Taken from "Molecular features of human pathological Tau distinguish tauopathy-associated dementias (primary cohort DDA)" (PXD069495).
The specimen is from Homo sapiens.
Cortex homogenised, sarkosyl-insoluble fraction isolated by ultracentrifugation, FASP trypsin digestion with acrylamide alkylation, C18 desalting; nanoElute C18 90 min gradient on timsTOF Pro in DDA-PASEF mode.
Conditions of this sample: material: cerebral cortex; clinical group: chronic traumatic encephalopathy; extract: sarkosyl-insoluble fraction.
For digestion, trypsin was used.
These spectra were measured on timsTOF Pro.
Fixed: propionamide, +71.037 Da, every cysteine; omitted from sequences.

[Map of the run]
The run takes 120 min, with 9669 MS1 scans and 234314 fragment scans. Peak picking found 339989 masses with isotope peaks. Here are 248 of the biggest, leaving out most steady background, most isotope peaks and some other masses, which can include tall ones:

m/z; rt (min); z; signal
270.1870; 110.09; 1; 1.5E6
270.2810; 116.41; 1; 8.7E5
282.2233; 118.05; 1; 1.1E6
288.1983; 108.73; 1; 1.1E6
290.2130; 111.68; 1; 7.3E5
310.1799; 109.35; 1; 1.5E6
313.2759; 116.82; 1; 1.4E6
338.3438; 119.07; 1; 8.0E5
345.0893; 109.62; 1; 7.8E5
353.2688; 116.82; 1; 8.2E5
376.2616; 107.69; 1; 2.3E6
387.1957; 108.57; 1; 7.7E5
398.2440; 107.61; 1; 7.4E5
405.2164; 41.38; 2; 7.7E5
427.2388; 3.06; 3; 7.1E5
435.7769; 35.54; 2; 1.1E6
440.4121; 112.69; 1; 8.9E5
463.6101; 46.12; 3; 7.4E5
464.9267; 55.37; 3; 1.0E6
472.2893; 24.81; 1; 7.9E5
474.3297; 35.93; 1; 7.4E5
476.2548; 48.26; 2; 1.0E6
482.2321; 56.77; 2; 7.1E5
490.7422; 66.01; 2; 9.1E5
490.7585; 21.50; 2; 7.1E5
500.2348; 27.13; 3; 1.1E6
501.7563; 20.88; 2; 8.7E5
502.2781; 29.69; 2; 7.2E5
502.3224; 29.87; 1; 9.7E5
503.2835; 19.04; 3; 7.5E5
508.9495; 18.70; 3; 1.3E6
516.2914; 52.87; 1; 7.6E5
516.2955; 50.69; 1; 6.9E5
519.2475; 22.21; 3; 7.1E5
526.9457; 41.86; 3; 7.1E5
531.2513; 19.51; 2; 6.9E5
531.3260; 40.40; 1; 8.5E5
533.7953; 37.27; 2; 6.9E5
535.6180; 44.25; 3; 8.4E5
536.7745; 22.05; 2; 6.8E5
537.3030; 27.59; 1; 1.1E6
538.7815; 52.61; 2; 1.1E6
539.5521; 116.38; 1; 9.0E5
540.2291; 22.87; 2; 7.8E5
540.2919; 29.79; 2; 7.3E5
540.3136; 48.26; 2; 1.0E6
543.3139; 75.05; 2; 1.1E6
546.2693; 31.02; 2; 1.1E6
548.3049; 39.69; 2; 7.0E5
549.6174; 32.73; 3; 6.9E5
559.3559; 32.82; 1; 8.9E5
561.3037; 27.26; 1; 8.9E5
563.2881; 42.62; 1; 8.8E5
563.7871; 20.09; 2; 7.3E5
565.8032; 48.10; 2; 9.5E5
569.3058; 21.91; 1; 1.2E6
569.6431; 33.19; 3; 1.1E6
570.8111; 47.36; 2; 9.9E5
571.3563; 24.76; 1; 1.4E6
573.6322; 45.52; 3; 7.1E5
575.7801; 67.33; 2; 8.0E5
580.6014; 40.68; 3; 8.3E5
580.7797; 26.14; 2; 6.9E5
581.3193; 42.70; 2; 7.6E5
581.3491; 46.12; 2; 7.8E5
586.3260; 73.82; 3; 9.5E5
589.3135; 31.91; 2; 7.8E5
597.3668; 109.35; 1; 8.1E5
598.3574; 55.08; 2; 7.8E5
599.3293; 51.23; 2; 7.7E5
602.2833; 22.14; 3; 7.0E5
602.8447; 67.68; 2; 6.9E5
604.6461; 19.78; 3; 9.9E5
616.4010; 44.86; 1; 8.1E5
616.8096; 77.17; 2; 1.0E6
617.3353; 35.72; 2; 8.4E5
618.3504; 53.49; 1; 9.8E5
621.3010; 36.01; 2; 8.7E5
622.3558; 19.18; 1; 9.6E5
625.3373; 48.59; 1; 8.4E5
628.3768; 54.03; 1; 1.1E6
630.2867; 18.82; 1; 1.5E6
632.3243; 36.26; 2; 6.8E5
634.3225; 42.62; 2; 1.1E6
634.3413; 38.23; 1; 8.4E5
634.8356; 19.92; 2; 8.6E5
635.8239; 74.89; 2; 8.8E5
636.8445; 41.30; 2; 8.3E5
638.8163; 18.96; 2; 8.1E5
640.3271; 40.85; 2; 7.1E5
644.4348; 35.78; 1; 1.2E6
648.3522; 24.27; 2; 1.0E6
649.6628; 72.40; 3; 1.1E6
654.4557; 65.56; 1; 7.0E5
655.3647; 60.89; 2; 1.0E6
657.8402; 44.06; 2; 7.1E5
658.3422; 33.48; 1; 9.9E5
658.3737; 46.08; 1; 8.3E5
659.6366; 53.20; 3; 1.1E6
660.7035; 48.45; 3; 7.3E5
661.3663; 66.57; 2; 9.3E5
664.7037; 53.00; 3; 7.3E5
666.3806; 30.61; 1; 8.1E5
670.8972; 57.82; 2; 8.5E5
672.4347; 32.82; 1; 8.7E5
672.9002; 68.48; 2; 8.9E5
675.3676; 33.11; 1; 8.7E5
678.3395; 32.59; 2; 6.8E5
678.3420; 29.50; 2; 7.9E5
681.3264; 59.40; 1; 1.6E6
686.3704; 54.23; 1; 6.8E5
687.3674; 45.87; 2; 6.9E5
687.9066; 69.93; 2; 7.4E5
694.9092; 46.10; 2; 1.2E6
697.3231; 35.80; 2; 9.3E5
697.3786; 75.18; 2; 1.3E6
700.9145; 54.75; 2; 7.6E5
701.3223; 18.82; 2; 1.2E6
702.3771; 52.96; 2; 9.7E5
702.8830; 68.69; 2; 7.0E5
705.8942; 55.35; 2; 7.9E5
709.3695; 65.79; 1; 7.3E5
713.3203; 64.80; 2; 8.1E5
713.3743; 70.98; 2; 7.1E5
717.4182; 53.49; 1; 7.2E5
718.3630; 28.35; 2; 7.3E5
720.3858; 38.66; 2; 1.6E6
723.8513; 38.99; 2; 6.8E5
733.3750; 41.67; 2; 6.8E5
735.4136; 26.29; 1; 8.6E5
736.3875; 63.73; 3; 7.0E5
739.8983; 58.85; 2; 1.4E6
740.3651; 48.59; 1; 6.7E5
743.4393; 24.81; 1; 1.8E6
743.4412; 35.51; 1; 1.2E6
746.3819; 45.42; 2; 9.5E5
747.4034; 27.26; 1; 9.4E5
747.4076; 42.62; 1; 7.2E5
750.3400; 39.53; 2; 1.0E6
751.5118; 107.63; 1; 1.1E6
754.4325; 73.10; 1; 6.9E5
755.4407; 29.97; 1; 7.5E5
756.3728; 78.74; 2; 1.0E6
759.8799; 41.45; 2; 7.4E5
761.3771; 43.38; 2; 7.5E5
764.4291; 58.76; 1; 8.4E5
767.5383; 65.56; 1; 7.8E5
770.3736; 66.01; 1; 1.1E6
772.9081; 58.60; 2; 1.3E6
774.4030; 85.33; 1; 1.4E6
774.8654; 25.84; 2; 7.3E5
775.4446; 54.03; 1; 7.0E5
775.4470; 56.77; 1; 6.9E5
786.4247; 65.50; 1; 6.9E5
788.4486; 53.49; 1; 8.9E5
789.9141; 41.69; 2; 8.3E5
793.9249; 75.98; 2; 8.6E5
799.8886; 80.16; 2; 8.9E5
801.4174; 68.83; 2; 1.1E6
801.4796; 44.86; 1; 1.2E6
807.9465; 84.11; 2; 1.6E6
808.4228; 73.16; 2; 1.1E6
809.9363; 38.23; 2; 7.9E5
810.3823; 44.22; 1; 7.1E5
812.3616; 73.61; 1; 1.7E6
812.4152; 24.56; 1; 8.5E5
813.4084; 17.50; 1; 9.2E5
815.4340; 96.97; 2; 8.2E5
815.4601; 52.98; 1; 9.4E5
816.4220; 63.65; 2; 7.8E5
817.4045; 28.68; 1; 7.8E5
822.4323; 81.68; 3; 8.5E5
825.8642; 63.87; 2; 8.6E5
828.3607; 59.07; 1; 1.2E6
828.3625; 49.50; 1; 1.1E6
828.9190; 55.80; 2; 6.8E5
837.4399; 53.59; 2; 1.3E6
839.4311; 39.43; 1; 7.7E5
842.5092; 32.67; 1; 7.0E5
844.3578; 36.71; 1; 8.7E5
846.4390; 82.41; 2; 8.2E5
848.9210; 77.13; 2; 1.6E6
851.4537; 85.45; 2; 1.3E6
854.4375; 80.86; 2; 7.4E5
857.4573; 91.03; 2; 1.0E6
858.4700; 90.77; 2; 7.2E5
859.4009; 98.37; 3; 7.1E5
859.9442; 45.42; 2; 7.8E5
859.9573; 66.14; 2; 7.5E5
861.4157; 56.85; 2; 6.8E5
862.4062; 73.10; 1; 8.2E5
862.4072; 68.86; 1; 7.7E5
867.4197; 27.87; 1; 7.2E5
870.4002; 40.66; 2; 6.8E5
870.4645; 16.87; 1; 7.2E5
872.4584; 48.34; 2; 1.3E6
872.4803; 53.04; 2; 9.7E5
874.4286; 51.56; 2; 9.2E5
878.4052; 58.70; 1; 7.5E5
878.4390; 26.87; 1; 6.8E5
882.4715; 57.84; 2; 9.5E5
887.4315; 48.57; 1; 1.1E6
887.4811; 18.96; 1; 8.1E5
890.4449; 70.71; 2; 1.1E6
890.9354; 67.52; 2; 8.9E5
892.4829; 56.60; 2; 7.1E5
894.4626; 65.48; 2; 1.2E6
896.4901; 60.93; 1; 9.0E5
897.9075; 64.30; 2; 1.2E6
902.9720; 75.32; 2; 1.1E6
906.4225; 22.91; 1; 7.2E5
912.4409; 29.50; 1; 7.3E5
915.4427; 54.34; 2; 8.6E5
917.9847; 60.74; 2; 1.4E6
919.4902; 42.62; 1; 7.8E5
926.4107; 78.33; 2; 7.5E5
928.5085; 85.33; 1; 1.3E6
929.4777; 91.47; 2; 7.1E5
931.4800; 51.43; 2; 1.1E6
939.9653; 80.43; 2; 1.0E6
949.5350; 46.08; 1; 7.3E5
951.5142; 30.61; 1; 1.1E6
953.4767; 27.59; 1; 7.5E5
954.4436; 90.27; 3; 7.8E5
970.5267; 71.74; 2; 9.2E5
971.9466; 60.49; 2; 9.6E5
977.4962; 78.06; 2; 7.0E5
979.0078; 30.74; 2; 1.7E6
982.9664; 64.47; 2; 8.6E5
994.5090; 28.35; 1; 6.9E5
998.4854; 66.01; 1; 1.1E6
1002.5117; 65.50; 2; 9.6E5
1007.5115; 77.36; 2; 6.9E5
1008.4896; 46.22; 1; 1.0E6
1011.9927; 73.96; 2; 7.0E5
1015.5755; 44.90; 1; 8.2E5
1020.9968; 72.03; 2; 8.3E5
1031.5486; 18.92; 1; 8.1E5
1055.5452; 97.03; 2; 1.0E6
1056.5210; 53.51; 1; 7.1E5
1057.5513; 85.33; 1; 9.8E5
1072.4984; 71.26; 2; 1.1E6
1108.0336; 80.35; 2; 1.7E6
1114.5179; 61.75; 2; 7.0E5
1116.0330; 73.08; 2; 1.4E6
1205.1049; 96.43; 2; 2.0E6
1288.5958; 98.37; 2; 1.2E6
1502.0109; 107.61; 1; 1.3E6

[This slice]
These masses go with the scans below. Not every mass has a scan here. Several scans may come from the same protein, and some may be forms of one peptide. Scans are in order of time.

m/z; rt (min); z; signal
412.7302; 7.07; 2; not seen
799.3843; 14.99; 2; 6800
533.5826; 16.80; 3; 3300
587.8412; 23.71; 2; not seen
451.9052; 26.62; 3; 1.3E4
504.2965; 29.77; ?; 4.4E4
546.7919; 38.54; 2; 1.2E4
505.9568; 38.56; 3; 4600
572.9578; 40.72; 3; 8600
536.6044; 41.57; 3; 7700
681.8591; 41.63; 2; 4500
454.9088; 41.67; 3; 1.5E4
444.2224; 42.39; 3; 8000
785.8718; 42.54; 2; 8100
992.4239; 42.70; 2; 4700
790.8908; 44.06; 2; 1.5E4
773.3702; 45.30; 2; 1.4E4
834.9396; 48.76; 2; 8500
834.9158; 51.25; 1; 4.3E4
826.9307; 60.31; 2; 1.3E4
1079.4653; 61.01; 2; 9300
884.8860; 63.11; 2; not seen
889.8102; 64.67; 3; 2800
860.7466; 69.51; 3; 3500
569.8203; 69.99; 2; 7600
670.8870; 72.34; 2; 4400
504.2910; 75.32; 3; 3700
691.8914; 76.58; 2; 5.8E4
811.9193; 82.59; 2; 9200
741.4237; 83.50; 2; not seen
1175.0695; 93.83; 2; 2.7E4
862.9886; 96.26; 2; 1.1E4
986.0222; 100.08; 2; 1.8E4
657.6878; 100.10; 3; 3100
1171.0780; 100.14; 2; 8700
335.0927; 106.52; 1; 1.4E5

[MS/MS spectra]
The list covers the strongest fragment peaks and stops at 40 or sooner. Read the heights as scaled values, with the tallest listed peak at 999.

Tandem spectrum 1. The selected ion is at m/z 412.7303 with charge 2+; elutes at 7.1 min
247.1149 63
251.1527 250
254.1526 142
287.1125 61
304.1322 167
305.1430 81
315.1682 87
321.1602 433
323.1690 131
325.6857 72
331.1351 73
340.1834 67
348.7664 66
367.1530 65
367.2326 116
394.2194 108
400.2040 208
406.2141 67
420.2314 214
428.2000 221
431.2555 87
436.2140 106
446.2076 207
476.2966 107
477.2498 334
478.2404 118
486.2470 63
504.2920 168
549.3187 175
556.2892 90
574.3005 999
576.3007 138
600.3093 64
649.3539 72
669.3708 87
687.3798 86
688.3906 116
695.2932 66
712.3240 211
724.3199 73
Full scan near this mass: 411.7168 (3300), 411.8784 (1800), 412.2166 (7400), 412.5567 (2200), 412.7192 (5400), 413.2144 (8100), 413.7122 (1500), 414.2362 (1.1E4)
Interpretation: HLPGVCK
Estimated probability: 99%
Identified fragments: 251.1527 -> b2 | 254.1526 -> internal PGV | 304.1322 -> y2-NH3 | 321.1602 -> y2 | 367.2326 -> internal LPGV | 420.2314 -> y3 | 428.2000 -> internal PGVC | 476.2966 -> a5 | 477.2498 -> y4 | 504.2920 -> b5 | 574.3005 -> y5 | 687.3798 -> y6

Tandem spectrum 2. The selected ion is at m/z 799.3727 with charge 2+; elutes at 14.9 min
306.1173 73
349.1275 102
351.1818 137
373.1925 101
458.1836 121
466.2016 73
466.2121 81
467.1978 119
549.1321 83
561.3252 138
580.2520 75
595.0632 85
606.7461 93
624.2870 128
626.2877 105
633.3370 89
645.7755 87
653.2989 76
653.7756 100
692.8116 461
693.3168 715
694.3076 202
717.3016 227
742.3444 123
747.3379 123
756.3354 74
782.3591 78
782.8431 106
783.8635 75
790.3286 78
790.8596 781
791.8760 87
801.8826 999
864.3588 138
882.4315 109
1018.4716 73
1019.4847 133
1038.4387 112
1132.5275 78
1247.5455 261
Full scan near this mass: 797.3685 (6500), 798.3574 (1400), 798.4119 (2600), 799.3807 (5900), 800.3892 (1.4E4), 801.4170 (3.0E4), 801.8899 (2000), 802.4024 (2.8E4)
Interpretation: NVHDNHFCAVNTR
Estimated probability: 99%
Identified fragments: 351.1818 -> b3 | 466.2016 -> b4 | 580.2520 -> b5 | 624.2870 -> y10^2+ | 692.8116 -> y11^2+ | 693.3168 -> y11^2+ 13C | 717.3016 -> b6 | 742.3444 -> y12^2+ | 790.8596 -> p-NH3^2+ | 864.3588 -> b7 | 1018.4716 -> y8 | 1038.4387 -> b8 | 1132.5275 -> y9 | 1247.5455 -> y10

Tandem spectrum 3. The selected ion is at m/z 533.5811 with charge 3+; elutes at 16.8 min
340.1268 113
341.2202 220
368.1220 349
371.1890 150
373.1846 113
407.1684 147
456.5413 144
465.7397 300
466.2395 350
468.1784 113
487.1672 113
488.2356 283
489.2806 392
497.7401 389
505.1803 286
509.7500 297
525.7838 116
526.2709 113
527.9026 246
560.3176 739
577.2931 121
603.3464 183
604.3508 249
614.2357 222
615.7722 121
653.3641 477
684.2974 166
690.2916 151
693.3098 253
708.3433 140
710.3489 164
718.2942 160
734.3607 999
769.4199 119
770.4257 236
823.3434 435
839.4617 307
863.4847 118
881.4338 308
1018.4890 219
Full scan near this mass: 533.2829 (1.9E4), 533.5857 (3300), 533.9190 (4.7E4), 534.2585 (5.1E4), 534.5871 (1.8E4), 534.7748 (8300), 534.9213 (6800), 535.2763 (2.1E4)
Compared with scan 2, this peptide measures about 0.99 Da heavier. The peaks in common include scan 2's y8. Moved by the same mass, divided by the ion's charge: scan 2's b6 to 718.2942, y11^2+ to 693.3098.
Interpretation: NVHDN(+0.98)HFCAVNTR
Estimated probability: 90%
Other possibilities: N(+0.98)VHDNHFCAVNTR, probability 5%
Identified fragments, assuming the first: 368.1220 -> internal HDN(+0.98) | 373.1846 -> y3-NH3 | 489.2806 -> y4 | 505.1803 -> internal HDN(+0.98)H | 509.7500 -> y8^2+ | 527.9026 -> p-NH3^3+ | 560.3176 -> y5 | 615.7722 -> y10-H2O^2+ | 684.2974 -> y11-H2O^2+ | 693.3098 -> y11^2+ | 718.2942 -> b6 | 734.3607 -> y6 | 881.4338 -> y7 | 1018.4890 -> y8

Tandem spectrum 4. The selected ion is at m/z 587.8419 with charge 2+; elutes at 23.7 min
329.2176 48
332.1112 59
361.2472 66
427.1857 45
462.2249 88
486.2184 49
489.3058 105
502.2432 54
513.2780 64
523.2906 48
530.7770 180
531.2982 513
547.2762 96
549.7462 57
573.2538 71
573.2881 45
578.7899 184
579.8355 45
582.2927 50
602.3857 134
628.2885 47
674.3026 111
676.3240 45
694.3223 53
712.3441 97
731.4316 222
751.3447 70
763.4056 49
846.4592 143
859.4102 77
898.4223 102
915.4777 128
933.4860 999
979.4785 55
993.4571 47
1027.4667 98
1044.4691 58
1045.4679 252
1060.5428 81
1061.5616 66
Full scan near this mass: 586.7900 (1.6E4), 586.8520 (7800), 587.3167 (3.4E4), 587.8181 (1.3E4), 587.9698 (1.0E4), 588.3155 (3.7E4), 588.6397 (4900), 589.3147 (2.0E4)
Interpretation: LKSDELQTIK
Estimated probability: 99%
Identified fragments: 329.2176 -> b3 | 332.1112 -> internal SDE | 361.2472 -> y3 | 486.2184 -> internal DELQ | 489.3058 -> y4 | 531.2982 -> y9^2+ | 573.2881 -> b5 | 602.3857 -> y5 | 731.4316 -> y6 | 846.4592 -> y7 | 915.4777 -> b8 | 933.4860 -> y8

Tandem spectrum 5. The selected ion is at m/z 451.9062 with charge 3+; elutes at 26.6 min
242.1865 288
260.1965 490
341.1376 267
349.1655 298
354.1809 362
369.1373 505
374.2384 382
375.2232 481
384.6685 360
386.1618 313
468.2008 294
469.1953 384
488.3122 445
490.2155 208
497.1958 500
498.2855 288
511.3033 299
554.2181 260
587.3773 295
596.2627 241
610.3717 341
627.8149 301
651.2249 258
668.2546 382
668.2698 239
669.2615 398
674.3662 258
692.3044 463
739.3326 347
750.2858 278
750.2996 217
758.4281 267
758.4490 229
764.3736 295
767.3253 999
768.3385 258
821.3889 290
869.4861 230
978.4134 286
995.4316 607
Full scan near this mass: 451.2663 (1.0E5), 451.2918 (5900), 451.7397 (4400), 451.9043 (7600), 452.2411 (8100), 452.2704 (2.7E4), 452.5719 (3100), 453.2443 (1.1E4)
Interpretation: VCGHQGNVLDIK
Estimated probability: 99%
Identified fragments: 242.1865 -> y2-H2O | 260.1965 -> y2 | 375.2232 -> y3 | 468.2008 -> b4 | 488.3122 -> y4 | 497.1958 -> internal CGHQ | 587.3773 -> y5 | 596.2627 -> b5 | 627.8149 -> y11^2+ | 739.3326 -> a7 | 750.2996 -> b7-NH3 | 758.4490 -> y7 | 767.3253 -> b7 | 869.4861 -> y8-NH3

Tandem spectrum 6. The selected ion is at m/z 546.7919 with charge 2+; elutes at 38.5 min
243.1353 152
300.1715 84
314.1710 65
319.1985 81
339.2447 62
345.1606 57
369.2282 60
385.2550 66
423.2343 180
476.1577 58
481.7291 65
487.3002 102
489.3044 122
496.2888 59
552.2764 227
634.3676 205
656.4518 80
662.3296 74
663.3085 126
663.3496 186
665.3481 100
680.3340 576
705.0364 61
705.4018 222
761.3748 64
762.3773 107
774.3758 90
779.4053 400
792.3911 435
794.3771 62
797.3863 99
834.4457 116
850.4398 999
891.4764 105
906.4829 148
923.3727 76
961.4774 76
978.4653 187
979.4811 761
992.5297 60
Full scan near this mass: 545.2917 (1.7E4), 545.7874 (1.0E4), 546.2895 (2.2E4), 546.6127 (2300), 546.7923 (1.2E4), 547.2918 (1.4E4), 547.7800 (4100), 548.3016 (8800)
Interpretation: IEAVQEFTR
Estimated probability: 99%
Identified fragments: 243.1353 -> b2 | 314.1710 -> b3 | 423.2343 -> y3 | 481.7291 -> y8-NH3^2+ | 552.2764 -> y4 | 662.3296 -> y5-H2O | 663.3085 -> y5-NH3 | 680.3340 -> y5 | 762.3773 -> y6-NH3 | 779.4053 -> y6 | 850.4398 -> y7 | 961.4774 -> y8-H2O | 979.4811 -> y8
Likely interfering peptide: GEAEAFAIGAR (2+, m/z 546.28): 487.3002 -> y5 | 634.3676 -> y6 | 705.4018 -> y7 | 834.4457 -> y8

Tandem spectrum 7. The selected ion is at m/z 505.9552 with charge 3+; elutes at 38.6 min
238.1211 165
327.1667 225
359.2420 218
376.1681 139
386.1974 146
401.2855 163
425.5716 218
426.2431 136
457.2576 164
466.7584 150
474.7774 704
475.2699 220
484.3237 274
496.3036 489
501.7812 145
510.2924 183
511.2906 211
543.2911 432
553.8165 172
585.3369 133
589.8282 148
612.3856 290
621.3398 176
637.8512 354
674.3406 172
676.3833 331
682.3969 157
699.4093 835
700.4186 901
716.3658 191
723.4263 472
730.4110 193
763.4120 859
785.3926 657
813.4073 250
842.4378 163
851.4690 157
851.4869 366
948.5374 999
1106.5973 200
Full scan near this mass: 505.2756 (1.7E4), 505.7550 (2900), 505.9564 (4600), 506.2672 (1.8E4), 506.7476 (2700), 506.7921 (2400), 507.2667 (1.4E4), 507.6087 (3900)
Interpretation: GLAPASAPQNLHAIR
Estimated probability: 99%
Identified fragments: 327.1667 -> internal APAS | 359.2420 -> y3 | 425.5716 -> y12^3+ | 426.2431 -> y7^2+ | 474.7774 -> y8^2+ | 496.3036 -> y4 | 501.7812 -> y9-NH3^2+ | 510.2924 -> y9^2+ | 553.8165 -> y10^2+ | 637.8512 -> y12^2+ | 723.4263 -> y6 | 851.4869 -> y7 | 948.5374 -> y8 | 1106.5973 -> y10

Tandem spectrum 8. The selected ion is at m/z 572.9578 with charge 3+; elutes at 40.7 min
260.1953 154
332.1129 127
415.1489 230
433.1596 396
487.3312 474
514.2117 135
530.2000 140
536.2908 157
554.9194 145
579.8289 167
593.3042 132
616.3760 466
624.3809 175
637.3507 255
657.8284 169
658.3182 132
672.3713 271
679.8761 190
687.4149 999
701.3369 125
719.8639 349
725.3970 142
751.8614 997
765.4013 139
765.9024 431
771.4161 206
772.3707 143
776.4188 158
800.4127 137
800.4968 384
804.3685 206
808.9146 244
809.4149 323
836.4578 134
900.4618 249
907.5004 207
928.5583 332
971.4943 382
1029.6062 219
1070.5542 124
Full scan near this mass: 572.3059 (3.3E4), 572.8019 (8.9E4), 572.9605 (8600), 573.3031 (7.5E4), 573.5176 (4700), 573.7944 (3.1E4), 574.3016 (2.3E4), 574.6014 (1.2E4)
Interpretation: TITSEDVAEM(+15.99)HNILK
Estimated probability: 99%
Identified fragments: 260.1953 -> y2 | 433.1596 -> internal TSED | 487.3312 -> y4 | 593.3042 -> y10^2+ | 624.3809 -> y5 | 657.8284 -> y11^2+ | 701.3369 -> y12^2+ | 719.8639 -> y13-CH4SO^2+ | 751.8614 -> y13^2+ | 771.4161 -> y6 | 836.4578 -> y7-CH4SO | 900.4618 -> y7 | 907.5004 -> y8-CH4SO | 971.4943 -> y8 | 1070.5542 -> y9
Likely interfering peptide: VSGEANETQIAEALKR (3+, m/z 572.64): 616.3760 -> y5 | 687.4149 -> y6 | 800.4968 -> y7 | 928.5583 -> y8 | 1029.6062 -> y9

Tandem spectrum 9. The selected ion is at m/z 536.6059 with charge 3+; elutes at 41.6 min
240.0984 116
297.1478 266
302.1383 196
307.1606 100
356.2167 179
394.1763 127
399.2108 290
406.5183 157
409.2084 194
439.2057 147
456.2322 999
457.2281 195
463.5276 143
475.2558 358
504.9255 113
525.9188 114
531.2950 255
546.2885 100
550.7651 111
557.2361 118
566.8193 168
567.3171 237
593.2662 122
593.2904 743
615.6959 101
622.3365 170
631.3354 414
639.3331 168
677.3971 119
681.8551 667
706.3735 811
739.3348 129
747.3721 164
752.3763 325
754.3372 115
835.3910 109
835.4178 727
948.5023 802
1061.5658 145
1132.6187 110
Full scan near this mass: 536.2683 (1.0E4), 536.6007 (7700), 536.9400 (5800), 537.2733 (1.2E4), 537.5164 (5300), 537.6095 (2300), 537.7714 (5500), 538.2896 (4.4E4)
Interpretation: NMTEALLELHGHSR
Estimated probability: 99%
Identified fragments: 297.1478 -> y5^2+ | 356.2167 -> internal LLE | 399.2108 -> y3 | 409.2084 -> y7-H2O^2+ | 439.2057 -> y4-NH3 | 456.2322 -> y4 | 531.2950 -> y9^2+ | 566.8193 -> y10^2+ | 593.2904 -> y5 | 622.3365 -> y11-H2O^2+ | 631.3354 -> y11^2+ | 681.8551 -> y12^2+ | 706.3735 -> y6 | 747.3721 -> y13^2+ | 835.4178 -> y7 | 948.5023 -> y8 | 1132.6187 -> y10

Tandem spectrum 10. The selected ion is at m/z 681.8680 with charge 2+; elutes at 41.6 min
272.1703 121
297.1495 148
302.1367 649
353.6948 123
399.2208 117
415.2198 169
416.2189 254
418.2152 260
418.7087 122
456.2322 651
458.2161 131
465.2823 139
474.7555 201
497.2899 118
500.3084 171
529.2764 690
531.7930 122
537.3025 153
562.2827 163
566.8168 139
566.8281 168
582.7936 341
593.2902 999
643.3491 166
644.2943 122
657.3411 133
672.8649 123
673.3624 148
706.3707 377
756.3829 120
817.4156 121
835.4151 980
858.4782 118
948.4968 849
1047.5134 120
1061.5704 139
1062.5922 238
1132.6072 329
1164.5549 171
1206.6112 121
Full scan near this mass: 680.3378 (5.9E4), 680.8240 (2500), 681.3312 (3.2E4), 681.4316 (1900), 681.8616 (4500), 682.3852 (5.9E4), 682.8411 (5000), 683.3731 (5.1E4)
Against scan 9, the neutral mass is about 245.07 Da lighter. Recurring here: that scan's y4, y5, y6, y7, y8, y10 and y10^2+.
Interpretation: TEALLELHGHSR
Estimated probability: 99%
Identified fragments: 302.1367 -> b3 | 353.6948 -> y6^2+ | 415.2198 -> b4 | 418.2152 -> y7^2+ | 456.2322 -> y4 | 474.7555 -> y8^2+ | 566.8168 -> y10^2+ | 593.2902 -> y5 | 657.3411 -> b6 | 672.8649 -> p-H2O^2+ | 673.3624 -> p-H2O^2+ 13C | 706.3707 -> y6 | 817.4156 -> y7-H2O | 835.4151 -> y7 | 948.4968 -> y8 | 1061.5704 -> y9 | 1132.6072 -> y10

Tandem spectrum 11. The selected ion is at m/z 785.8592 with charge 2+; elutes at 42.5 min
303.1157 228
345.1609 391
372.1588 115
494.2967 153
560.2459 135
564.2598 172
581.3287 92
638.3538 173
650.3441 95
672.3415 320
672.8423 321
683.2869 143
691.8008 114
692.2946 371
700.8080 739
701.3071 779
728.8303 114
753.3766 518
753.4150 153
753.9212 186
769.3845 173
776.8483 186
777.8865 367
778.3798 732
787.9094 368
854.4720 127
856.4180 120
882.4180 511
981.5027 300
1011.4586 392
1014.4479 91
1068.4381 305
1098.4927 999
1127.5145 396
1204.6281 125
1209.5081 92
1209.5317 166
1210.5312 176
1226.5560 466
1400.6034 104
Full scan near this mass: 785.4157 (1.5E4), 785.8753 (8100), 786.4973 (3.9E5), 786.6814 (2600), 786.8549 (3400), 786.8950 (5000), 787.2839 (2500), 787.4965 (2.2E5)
Interpretation: GICQSEEN(+0.98)GSFLSK
Estimated probability: 99%
Identified fragments: 345.1609 -> b3 | 494.2967 -> y4 | 560.2459 -> b5 | 581.3287 -> y5 | 638.3538 -> y6 | 691.8008 -> y12-H2O^2+ | 692.2946 -> y12-NH3^2+ | 700.8080 -> y12^2+ | 701.3071 -> y12^2+ 13C | 753.3766 -> y7 | 776.8483 -> p-H2O^2+ | 882.4180 -> y8 | 1011.4586 -> y9 | 1098.4927 -> y10 | 1209.5317 -> y11-NH3 | 1210.5312 -> y11-NH3 13C | 1226.5560 -> y11 | 1400.6034 -> y12

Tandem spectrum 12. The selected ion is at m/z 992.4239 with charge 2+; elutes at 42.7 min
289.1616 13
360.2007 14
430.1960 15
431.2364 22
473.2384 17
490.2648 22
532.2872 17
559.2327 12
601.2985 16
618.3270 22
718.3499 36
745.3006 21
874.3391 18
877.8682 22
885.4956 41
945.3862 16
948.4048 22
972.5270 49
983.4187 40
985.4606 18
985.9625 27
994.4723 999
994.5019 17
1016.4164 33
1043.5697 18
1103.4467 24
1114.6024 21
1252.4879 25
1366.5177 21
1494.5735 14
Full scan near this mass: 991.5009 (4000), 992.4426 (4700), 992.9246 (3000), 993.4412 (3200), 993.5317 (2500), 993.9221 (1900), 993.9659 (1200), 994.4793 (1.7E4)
Interpretation: QTFLQDCEDDGETAAGGR
Estimated probability: 99%
Identified fragments: 289.1616 -> y3 | 360.2007 -> y4 | 431.2364 -> y5 | 473.2384 -> b4-NH3 | 490.2648 -> b4 | 532.2872 -> y6 | 601.2985 -> b5-NH3 | 618.3270 -> b5 | 718.3499 -> y8 | 877.8682 -> y16^2+ | 948.4048 -> y10 | 983.4187 -> p-H2O^2+ | 1366.5177 -> y13 | 1494.5735 -> y14

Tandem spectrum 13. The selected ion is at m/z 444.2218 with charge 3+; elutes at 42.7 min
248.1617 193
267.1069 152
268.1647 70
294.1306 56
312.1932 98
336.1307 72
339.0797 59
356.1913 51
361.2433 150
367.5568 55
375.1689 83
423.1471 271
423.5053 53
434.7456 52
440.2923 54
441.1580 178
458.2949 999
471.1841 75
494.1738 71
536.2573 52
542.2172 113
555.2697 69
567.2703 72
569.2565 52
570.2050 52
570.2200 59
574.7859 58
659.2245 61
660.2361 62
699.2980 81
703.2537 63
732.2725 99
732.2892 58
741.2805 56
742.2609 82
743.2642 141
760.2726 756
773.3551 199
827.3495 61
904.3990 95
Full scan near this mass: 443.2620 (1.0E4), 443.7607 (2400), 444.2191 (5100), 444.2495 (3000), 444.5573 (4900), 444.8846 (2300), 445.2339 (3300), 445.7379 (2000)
Interpretation: EHCFDGIPITK
Estimated probability: 99%
Identified fragments: 248.1617 -> y2 | 267.1069 -> b2 | 268.1647 -> internal GIP | 312.1932 -> internal PIT | 361.2433 -> y3 | 423.1471 -> b3-H2O | 440.2923 -> y4-H2O | 441.1580 -> b3 | 458.2949 -> y4 | 494.1738 -> internal CFDG | 570.2200 -> b4-H2O | 703.2537 -> b5 | 732.2725 -> a6 | 742.2609 -> b6-H2O | 760.2726 -> b6

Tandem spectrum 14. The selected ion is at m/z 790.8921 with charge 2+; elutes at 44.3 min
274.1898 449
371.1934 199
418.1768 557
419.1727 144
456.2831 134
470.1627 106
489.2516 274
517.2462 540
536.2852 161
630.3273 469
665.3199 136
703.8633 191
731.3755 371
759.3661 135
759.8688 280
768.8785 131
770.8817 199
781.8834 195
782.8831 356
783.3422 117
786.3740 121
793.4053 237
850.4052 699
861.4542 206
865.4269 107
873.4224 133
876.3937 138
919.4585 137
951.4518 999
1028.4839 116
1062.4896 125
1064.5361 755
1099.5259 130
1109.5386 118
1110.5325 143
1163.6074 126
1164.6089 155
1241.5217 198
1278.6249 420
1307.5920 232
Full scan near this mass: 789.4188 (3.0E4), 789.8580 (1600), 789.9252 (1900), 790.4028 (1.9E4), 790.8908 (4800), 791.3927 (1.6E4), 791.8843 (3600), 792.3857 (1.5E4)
Interpretation: CKDVLTGQEFDVR
Estimated probability: 99%
Identified fragments: 274.1898 -> y2 | 418.1768 -> b3 | 456.2831 -> internal KDVL | 489.2516 -> a4 | 517.2462 -> b4 | 536.2852 -> y4 | 630.3273 -> b5 | 665.3199 -> y5 | 703.8633 -> y12^2+ | 731.3755 -> b6 | 781.8834 -> p-H2O^2+ | 850.4052 -> y7 | 951.4518 -> y8 | 1028.4839 -> b9-NH3 | 1064.5361 -> y9 | 1163.6074 -> y10 | 1164.6089 -> y10 13C | 1278.6249 -> y11 | 1307.5920 -> b11

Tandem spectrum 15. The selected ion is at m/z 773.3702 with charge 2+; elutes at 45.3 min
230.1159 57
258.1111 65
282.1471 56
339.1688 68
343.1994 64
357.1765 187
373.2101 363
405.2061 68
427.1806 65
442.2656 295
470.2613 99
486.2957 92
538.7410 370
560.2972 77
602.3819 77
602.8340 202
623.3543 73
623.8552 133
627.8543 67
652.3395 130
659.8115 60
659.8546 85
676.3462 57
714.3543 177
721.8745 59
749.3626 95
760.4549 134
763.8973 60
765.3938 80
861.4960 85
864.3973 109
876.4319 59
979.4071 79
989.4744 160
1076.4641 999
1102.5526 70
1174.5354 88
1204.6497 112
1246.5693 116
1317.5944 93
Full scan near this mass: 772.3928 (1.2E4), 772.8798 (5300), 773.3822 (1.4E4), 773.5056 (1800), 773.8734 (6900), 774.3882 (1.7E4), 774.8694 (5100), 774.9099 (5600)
Interpretation: EVAGLPDDCAVTER
Estimated probability: 99%
Identified fragments: 282.1471 -> b3-H2O | 339.1688 -> b4-H2O | 357.1765 -> b4 | 405.2061 -> y3 | 442.2656 -> a5 | 470.2613 -> b5 | 538.7410 -> y9^2+ | 749.3626 -> y6 | 864.3973 -> y7 | 979.4071 -> y8 | 1076.4641 -> y9 | 1246.5693 -> y11 | 1317.5944 -> y12

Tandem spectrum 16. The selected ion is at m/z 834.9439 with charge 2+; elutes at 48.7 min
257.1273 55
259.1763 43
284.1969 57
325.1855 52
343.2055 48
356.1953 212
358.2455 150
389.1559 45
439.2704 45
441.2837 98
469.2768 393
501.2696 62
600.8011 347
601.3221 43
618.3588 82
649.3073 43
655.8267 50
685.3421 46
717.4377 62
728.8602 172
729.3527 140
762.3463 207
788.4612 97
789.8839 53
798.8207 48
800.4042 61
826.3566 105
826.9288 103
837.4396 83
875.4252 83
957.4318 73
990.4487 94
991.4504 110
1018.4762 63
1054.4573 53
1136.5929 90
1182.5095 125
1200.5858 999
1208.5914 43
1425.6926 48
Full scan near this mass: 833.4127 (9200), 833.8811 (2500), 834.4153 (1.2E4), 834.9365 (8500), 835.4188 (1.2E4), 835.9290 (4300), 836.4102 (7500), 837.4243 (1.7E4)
Interpretation: VIAGQPLDINM(+15.99)AGEPK
Estimated probability: 98%
Identified fragments: 284.1969 -> b3 | 441.2837 -> a5 | 469.2768 -> b5 | 501.2696 -> y5 | 600.8011 -> y11^2+ | 655.8267 -> y12-H2O^2+ | 728.8602 -> y14^2+ | 762.3463 -> y7 | 875.4252 -> y8 | 990.4487 -> y9 | 991.4504 -> y9 13C | 1136.5929 -> y11-CH4SO | 1200.5858 -> y11 | 1425.6926 -> b14

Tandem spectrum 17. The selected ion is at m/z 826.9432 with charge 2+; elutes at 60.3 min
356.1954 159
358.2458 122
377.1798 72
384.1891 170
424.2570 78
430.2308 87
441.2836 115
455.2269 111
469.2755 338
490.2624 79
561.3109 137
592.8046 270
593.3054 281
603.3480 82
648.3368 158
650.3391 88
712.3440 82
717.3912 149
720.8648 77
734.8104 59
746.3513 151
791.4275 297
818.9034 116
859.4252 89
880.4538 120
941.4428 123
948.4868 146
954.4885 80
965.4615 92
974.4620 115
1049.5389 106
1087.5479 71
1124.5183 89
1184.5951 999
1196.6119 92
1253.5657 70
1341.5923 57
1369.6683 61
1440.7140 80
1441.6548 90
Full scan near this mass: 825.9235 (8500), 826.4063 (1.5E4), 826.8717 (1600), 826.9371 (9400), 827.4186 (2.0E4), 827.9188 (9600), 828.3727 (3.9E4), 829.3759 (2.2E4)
Against scan 16, this peptide measures about 16.00 Da lighter. Recurring here: that scan's b5. Moved by the same mass, divided by the ion's charge: scan 16's y7 to 746.3513, y8 to 859.4252, y9 to 974.4620, y11 to 1184.5951, y11^2+ to 592.8046.
Interpretation: VIAGQPLDINMAGEPK
Estimated probability: 99%
Identified fragments: 430.2308 -> y4 | 441.2836 -> a5 | 469.2755 -> b5 | 592.8046 -> y11^2+ | 593.3054 -> y11^2+ 13C | 712.3440 -> y14-NH3^2+ | 720.8648 -> y14^2+ | 746.3513 -> y7 | 859.4252 -> y8 | 974.4620 -> y9 | 1087.5479 -> y10 | 1184.5951 -> y11 | 1369.6683 -> y13 | 1440.7140 -> y14

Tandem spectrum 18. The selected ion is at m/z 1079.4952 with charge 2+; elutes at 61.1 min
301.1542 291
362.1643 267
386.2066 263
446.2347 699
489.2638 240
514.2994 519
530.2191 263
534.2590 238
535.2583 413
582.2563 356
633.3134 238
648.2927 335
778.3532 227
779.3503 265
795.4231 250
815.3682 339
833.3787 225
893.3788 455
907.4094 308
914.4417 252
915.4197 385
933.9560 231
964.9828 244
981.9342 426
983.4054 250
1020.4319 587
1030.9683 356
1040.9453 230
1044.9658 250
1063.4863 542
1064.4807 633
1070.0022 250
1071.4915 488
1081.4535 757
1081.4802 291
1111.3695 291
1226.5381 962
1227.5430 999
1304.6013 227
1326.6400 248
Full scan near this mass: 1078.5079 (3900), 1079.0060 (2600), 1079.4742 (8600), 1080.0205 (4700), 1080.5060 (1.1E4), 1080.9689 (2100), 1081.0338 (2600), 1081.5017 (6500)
Interpretation: ETFGVNNAVYGIDAM(+15.99)NPSSR
Estimated probability: 90%
Identified fragments: 446.2347 -> y4 | 534.2590 -> b5 | 648.2927 -> b6 | 778.3532 -> y7 | 815.3682 -> b8-H2O | 833.3787 -> b8 | 893.3788 -> y8 | 914.4417 -> b9-H2O | 915.4197 -> b9-NH3 | 1063.4863 -> y10 | 1064.4807 -> y10 13C | 1226.5381 -> y11 | 1227.5430 -> y11 13C

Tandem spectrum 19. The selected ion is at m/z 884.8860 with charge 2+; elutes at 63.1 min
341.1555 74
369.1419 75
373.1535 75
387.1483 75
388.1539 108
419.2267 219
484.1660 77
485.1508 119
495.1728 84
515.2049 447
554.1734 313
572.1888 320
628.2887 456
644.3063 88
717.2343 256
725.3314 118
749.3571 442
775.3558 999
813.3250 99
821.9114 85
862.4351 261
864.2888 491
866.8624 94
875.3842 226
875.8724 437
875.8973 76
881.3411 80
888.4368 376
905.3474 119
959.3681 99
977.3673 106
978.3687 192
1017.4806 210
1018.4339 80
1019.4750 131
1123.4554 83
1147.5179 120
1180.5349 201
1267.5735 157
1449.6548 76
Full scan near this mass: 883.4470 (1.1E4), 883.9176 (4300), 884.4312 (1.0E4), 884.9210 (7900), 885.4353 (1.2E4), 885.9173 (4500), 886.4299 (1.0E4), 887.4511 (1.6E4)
Interpretation: QEEDSYEIFICHAN
Estimated probability: 99%
Identified fragments: 341.1555 -> y3 | 369.1419 -> b3-H2O | 387.1483 -> b3 | 484.1660 -> b4-H2O | 485.1508 -> b4-NH3 | 495.1728 -> internal EDSY | 515.2049 -> y4 | 572.1888 -> b5-NH3 | 628.2887 -> y5 | 775.3558 -> y6 | 864.2888 -> b7-NH3 | 875.8724 -> p-H2O^2+ | 888.4368 -> y7 | 977.3673 -> b8-NH3 | 1017.4806 -> y8 | 1123.4554 -> b9-H2O | 1180.5349 -> y9 | 1267.5735 -> y10

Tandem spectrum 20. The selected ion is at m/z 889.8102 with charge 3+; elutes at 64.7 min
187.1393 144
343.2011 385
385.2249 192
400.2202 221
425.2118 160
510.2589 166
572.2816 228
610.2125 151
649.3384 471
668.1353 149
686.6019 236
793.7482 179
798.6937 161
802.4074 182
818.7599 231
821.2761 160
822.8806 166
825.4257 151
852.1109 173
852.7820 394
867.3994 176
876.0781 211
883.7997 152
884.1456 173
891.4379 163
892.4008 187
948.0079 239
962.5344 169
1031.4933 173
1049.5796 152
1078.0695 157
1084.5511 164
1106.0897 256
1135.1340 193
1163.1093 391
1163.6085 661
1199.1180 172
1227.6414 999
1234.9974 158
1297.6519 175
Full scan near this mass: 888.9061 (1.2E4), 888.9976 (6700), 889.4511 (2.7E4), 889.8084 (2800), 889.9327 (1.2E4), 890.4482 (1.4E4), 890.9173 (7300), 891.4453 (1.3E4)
Interpretation: LTGAGGGGCGITLLKPGLEQPEVEATK
Estimated probability: 60%
Identified fragments: 343.2011 -> b4 | 400.2202 -> b5 | 649.3384 -> y12^2+ | 852.1109 -> y26^3+ | 883.7997 -> p-H2O^3+ | 948.0079 -> b20^2+ | 1106.0897 -> y21^2+ | 1163.1093 -> y23^2+ | 1163.6085 -> y23^2+ 13C | 1297.6519 -> y12

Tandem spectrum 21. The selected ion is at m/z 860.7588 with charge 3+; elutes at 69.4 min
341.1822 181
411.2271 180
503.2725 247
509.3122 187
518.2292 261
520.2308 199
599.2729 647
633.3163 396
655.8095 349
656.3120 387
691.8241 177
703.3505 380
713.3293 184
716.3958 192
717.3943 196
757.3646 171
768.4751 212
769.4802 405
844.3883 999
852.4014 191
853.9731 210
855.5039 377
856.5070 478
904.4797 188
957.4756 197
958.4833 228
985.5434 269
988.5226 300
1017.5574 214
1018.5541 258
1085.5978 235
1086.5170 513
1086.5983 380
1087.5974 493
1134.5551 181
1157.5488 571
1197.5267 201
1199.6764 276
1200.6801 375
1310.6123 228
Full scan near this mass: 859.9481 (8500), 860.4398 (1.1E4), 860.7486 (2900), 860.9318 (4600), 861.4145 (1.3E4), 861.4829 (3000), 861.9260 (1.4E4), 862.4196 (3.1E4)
Interpretation: SIVQGCHNSAELIAEISTACTYK
Estimated probability: 90%
Identified fragments: 411.2271 -> y3 | 599.2729 -> b11^2+ | 655.8095 -> b12^2+ | 656.3120 -> y5 | 703.3505 -> b13-H2O^2+ | 757.3646 -> y6 | 844.3883 -> y7 | 957.4756 -> y8 | 958.4833 -> y8 13C | 1086.5170 -> y9 | 1157.5488 -> y10 | 1197.5267 -> b11 | 1310.6123 -> b12

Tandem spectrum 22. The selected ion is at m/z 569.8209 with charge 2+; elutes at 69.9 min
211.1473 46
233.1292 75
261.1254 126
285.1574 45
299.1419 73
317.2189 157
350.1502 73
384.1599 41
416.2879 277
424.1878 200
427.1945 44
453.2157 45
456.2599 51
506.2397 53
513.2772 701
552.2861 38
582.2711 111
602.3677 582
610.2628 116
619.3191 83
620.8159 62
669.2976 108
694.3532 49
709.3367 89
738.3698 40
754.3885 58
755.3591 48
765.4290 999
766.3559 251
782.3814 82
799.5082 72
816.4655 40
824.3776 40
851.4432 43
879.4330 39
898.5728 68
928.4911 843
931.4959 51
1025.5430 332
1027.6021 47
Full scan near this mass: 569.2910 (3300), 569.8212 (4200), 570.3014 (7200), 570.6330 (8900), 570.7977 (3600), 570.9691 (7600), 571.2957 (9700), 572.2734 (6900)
Interpretation: LPYYWVGIK
Estimated probability: 99%
Identified fragments: 211.1473 -> b2 | 233.1292 -> internal PY-CO | 261.1254 -> internal PY | 317.2189 -> y3 | 350.1502 -> internal YW | 416.2879 -> y4 | 424.1878 -> internal PYY | 456.2599 -> internal WVGI | 506.2397 -> internal YWVG | 513.2772 -> y8^2+ | 602.3677 -> y5 | 610.2628 -> internal PYYW | 709.3367 -> internal PYYWV | 765.4290 -> y6 | 766.3559 -> internal PYYWVG | 851.4432 -> a7 | 879.4330 -> b7 | 928.4911 -> y7 | 1025.5430 -> y8

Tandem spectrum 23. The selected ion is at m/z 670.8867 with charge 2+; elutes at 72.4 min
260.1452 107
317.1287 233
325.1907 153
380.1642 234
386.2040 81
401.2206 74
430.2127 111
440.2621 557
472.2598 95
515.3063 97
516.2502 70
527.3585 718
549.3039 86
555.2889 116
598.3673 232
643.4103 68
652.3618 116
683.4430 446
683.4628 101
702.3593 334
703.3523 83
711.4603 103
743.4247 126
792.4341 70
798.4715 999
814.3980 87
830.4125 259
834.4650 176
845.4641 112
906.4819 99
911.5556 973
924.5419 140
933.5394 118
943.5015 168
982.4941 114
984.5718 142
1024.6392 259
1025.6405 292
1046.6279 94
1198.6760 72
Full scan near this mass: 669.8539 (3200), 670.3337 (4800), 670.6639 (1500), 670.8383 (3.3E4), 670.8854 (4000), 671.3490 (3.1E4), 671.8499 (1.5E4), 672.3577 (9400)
Interpretation: AACLLDGVPVALK
Estimated probability: 99%
Identified fragments: 317.1287 -> b3 | 401.2206 -> internal CLL | 430.2127 -> b4 | 472.2598 -> internal ACLL | 516.2502 -> internal CLLD | 527.3585 -> y5 | 683.4430 -> y7 | 798.4715 -> y8 | 911.5556 -> y9 | 1024.6392 -> y10 | 1025.6405 -> y10 13C | 1198.6760 -> y11

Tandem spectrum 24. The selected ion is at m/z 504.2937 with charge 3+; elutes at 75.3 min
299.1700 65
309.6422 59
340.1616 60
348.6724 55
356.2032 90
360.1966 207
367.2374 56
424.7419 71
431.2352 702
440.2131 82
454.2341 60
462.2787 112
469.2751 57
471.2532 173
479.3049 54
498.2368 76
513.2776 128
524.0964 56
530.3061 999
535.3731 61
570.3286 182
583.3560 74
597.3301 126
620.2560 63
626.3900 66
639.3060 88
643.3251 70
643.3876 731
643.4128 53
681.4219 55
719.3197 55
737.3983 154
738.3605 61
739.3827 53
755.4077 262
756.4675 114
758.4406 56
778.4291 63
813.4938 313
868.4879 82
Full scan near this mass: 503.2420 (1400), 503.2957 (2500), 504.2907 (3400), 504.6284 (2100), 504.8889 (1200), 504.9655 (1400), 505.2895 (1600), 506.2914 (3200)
Interpretation: SALQAVQGLLVAQGR
Estimated probability: 99%
Identified fragments: 299.1700 -> internal QAV | 360.1966 -> y3 | 431.2352 -> y4 | 454.2341 -> b5-NH3 | 471.2532 -> b5 | 513.2776 -> y5-NH3 | 530.3061 -> y5 | 570.3286 -> b6 | 643.3876 -> y6 | 737.3983 -> b8-H2O | 755.4077 -> b8 | 756.4675 -> y7 | 813.4938 -> y8 | 868.4879 -> b9

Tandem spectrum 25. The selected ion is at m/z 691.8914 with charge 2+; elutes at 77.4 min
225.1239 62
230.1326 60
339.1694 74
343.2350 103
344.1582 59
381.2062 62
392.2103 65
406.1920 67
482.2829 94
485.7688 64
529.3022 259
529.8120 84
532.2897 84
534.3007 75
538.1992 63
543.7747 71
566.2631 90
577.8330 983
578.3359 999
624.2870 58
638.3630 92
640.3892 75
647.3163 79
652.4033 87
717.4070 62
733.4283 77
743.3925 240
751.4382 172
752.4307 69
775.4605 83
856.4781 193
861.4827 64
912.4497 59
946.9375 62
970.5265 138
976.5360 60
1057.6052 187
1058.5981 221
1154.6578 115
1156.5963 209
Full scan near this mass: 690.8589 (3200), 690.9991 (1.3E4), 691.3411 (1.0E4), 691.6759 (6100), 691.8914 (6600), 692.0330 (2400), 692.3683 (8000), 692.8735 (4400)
Interpretation: LIWNLDVGEPVK
Estimated probability: 99%
Identified fragments: 343.2350 -> y3 | 485.7688 -> y9^2+ | 529.3022 -> y5 | 640.3892 -> b5 | 743.3925 -> y7 | 856.4781 -> y8 | 970.5265 -> y9 | 1156.5963 -> y10

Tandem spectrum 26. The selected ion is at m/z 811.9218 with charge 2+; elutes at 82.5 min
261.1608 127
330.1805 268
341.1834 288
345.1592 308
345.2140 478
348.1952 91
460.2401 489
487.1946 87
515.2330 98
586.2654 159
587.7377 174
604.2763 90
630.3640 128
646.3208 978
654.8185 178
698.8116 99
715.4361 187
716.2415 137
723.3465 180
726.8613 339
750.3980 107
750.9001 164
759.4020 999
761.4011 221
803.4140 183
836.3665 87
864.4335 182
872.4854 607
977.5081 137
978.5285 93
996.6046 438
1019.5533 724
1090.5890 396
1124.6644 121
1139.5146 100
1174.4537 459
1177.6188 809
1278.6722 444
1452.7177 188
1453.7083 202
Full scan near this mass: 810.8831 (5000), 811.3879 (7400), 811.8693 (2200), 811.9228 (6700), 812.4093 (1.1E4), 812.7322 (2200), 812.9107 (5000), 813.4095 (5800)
Interpretation: VACTSAFLLWDPTK
Estimated probability: 99%
Identified fragments: 261.1608 -> internal FL | 345.1592 -> b3 | 345.2140 -> y3 | 460.2401 -> y4 | 515.2330 -> b5-H2O | 586.2654 -> b6-H2O | 604.2763 -> b6 | 646.3208 -> y5 | 726.8613 -> y12^2+ | 759.4020 -> y6 | 864.4335 -> b8 | 872.4854 -> y7 | 977.5081 -> b9 | 1019.5533 -> y8 | 1090.5890 -> y9 | 1177.6188 -> y10 | 1278.6722 -> y11 | 1452.7177 -> y12

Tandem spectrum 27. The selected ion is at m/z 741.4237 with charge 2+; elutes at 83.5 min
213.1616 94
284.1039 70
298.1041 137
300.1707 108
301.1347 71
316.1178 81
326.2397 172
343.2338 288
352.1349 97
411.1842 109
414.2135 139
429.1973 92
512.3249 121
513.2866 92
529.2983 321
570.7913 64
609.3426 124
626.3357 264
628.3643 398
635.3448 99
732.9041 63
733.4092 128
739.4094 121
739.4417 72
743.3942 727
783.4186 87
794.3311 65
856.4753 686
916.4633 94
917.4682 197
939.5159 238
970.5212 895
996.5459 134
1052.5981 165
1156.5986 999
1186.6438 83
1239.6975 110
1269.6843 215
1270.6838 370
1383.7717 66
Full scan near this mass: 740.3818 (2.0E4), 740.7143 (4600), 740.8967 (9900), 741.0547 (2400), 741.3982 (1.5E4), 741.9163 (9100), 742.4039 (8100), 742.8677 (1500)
Against scan 25, this peptide measures about 99.06 Da heavier. Recurring here: that scan's y3, y5, y7, y8, y9 and y10. Shifted by that mass: scan 25's b5 to 739.4417 (b6 here).
Interpretation: VLIWNLDVGEPVK
Estimated probability: 99%
Identified fragments: 213.1616 -> b2 | 300.1707 -> internal IW | 326.2397 -> b3 | 343.2338 -> y3 | 414.2135 -> internal IWN | 512.3249 -> b4 | 529.2983 -> y5 | 609.3426 -> b5-NH3 | 626.3357 -> y11-H2O^2+ | 628.3643 -> y6 | 635.3448 -> y11^2+ | 732.9041 -> p-NH3^2+ | 739.4417 -> b6 | 743.3942 -> y7 | 856.4753 -> y8 | 970.5212 -> y9 | 1156.5986 -> y10 | 1269.6843 -> y11

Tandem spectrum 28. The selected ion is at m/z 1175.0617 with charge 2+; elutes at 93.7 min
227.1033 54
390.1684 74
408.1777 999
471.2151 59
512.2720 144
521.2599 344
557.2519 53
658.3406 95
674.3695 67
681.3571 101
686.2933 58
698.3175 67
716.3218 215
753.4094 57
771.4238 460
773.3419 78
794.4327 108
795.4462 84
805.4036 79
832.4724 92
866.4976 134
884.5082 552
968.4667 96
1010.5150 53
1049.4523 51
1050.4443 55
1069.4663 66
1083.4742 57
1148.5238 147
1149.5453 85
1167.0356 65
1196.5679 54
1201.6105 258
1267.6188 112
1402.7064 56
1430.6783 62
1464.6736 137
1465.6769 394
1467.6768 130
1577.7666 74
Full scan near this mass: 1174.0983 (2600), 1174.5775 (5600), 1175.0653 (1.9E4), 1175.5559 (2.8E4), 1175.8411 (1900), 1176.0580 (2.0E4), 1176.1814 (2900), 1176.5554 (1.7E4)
Interpretation: EGQGSSAVGFEVPQQDVILPEY
Estimated probability: 90%
Identified fragments: 390.1684 -> y3-H2O | 408.1777 -> y3 | 521.2599 -> y4 | 681.3571 -> internal PQQDVI | 698.3175 -> b8-H2O | 716.3218 -> b8 | 773.3419 -> b9 | 1049.4523 -> b11 | 1148.5238 -> b12 | 1201.6105 -> y10
Likely interfering peptide: DLTSIQLLPSGEM(+15.99)DPNFISVR (2+, m/z 1174.59): 658.3406 -> b6 | 771.4238 -> b7 | 832.4724 -> y7 | 884.5082 -> b8 | 1464.6736 -> y13 | 1577.7666 -> y14

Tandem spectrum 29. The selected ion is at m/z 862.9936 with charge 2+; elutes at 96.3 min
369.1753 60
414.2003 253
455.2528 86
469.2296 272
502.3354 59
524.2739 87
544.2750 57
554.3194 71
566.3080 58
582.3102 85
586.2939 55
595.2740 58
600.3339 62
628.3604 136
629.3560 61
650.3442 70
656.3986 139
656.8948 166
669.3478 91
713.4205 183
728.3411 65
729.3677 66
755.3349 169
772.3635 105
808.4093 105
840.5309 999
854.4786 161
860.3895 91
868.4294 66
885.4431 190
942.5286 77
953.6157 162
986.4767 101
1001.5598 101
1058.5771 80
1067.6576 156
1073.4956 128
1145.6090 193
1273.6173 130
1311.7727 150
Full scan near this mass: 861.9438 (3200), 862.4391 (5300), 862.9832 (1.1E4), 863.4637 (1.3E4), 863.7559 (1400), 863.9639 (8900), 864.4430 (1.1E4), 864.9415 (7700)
Interpretation: IGENPFNLPLQTLIR
Estimated probability: 90%
Identified fragments: 414.2003 -> b4 | 502.3354 -> y4 | 656.3986 -> y11^2+ | 656.8948 -> y11^2+ 13C | 713.4205 -> y12^2+ | 755.3349 -> b7-NH3 | 772.3635 -> b7 | 840.5309 -> y7 | 854.4786 -> p-NH3^2+ | 868.4294 -> b8-NH3 | 885.4431 -> b8 | 953.6157 -> y8 | 1067.6576 -> y9 | 1311.7727 -> y11

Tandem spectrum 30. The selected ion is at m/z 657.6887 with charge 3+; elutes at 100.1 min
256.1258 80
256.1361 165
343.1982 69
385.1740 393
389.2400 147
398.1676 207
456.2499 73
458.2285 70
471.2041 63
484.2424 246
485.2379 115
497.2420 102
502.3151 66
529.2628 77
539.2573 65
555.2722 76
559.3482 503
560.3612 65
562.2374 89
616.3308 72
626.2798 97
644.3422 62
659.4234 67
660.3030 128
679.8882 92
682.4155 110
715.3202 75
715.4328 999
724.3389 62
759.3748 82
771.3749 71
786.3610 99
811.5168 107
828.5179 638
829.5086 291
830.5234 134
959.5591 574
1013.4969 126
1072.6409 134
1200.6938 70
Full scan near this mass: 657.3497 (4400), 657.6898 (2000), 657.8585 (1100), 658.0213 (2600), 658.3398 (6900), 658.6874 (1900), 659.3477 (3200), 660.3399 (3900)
Interpretation: (+42.01)-AAAEVADTQLMLGVGLIEK
Estimated probability: 99%
Identified fragments: 256.1258 -> b3 | 343.1982 -> internal TQL | 385.1740 -> b4 | 389.2400 -> y3 | 484.2424 -> b5 | 502.3151 -> y4 | 555.2722 -> b6 | 559.3482 -> y5 | 715.4328 -> y7 | 828.5179 -> y8 | 959.5591 -> y9 | 1072.6409 -> y10 | 1200.6938 -> y11

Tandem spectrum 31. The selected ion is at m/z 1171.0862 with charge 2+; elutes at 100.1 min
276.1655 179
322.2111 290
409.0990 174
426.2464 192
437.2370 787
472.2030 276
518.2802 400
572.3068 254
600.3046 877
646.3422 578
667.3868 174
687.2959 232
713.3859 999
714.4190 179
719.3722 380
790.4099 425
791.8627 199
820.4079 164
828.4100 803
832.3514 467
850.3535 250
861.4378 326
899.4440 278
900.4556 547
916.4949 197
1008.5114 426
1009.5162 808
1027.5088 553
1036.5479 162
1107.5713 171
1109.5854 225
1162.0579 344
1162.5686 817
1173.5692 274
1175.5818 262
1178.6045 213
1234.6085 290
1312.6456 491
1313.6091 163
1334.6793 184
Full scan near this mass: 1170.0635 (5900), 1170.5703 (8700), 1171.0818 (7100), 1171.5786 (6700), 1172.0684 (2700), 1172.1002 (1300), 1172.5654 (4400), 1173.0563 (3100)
Interpretation: DQDLNTYSLLAVFAATDGGITR
Estimated probability: 99%
Identified fragments: 276.1655 -> y2 | 472.2030 -> b4 | 600.3046 -> y6-H2O | 646.3422 -> y13^2+ | 687.2959 -> b6 | 719.3722 -> y7 | 790.4099 -> y8 | 832.3514 -> b7-H2O | 850.3535 -> b7 | 861.4378 -> y9 | 1008.5114 -> y10 | 1107.5713 -> y11 | 1162.5686 -> p-NH3^2+ | 1178.6045 -> y12 | 1234.6085 -> b11

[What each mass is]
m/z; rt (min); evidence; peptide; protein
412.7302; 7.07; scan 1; HLPGVCK; PGAM5
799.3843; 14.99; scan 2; NVHDNHFCAVNTR; CORO2B
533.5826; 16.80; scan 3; NVHDN(+0.98)HFCAVNTR (site uncertain); CORO2B
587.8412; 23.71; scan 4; LKSDELQTIK; RALYL
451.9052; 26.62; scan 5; VCGHQGNVLDIK; CORO2B
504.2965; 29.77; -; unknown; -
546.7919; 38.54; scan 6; IEAVQEFTR; DENND10 (or a close relative)
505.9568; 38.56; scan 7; GLAPASAPQNLHAIR; TYRO3
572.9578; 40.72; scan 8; TITSEDVAEM(+15.99)HNILK; PIP4K2A
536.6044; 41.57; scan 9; NMTEALLELHGHSR; CORO2B
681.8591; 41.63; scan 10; TEALLELHGHSR; CORO2B
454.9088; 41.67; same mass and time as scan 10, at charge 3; TEALLELHGHSR; CORO2B
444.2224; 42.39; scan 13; EHCFDGIPITK; CORO2B
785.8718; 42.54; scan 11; GICQSEEN(+0.98)GSFLSK; DENND10 (or a close relative)
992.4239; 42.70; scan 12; QTFLQDCEDDGETAAGGR; IMPACT
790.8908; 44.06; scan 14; CKDVLTGQEFDVR; GPD2
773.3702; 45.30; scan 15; EVAGLPDDCAVTER; MVK
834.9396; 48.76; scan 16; VIAGQPLDINM(+15.99)AGEPK; RALYL
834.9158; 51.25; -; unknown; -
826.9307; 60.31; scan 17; VIAGQPLDINMAGEPK; RALYL
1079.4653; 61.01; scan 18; ETFGVNNAVYGIDAM(+15.99)NPSSR; EIF3J
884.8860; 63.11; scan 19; QEEDSYEIFICHAN; PGAM5
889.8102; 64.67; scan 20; LTGAGGGGCGITLLKPGLEQPEVEATK (uncertain); MVK, if the peptide is right
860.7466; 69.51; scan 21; SIVQGCHNSAELIAEISTACTYK; SNTB1
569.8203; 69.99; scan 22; LPYYWVGIK; GPD2
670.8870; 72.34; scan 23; AACLLDGVPVALK; NEK7
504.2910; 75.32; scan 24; SALQAVQGLLVAQGR; AGT
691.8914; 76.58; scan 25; LIWNLDVGEPVK; CORO2B
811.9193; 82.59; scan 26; VACTSAFLLWDPTK; BLVRB
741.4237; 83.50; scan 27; VLIWNLDVGEPVK; CORO2B
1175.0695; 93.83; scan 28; EGQGSSAVGFEVPQQDVILPEY; CAMK4
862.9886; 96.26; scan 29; IGENPFNLPLQTLIR; TYRO3
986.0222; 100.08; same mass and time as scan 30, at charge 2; (+42.01)-AAAEVADTQLMLGVGLIEK; DENND10
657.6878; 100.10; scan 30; (+42.01)-AAAEVADTQLMLGVGLIEK; DENND10
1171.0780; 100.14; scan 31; DQDLNTYSLLAVFAATDGGITR; CACNA2D2
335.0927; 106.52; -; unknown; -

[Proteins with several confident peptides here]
- Scans 1 and 19: 2 peptides of Serine/threonine-protein phosphatase PGAM5, mitochondrial (PGAM5, Q96HS1). These scans cover residues 163-169 and 219-232 of its 289 residues.
- Scans 2, 3, 5, 9, 10, 13, 25 and 27: 7 peptides of Coronin-2B (CORO2B, Q9UQ03). These scans cover residues 28-51, 83-94, 125-138 and 162-174 of its 480 residues.
- Scans 4, 16 and 17: 2 peptides of RNA-binding Raly-like protein (RALYL, Q86SE5). These scans cover residues 79-94 and 191-200 of its 291 residues.
- Scans 6, 11 and 30: 3 peptides of DENN domain-containing protein 10 (DENND10, Q8TCE6). These scans cover residues 2-20, 133-146 and 190-198 of its 357 residues. 2 of the peptides could also come from a close relative.
- Scans 7 and 29: 2 peptides of Tyrosine-protein kinase receptor TYRO3 (TYRO3, Q06418). These scans cover residues 319-333 and 620-634 of its 890 residues.
- Scans 14 and 22: 2 peptides of Glycerol-3-phosphate dehydrogenase, mitochondrial (GPD2, P43304). These scans cover residues 170-178 and 270-282 of its 727 residues.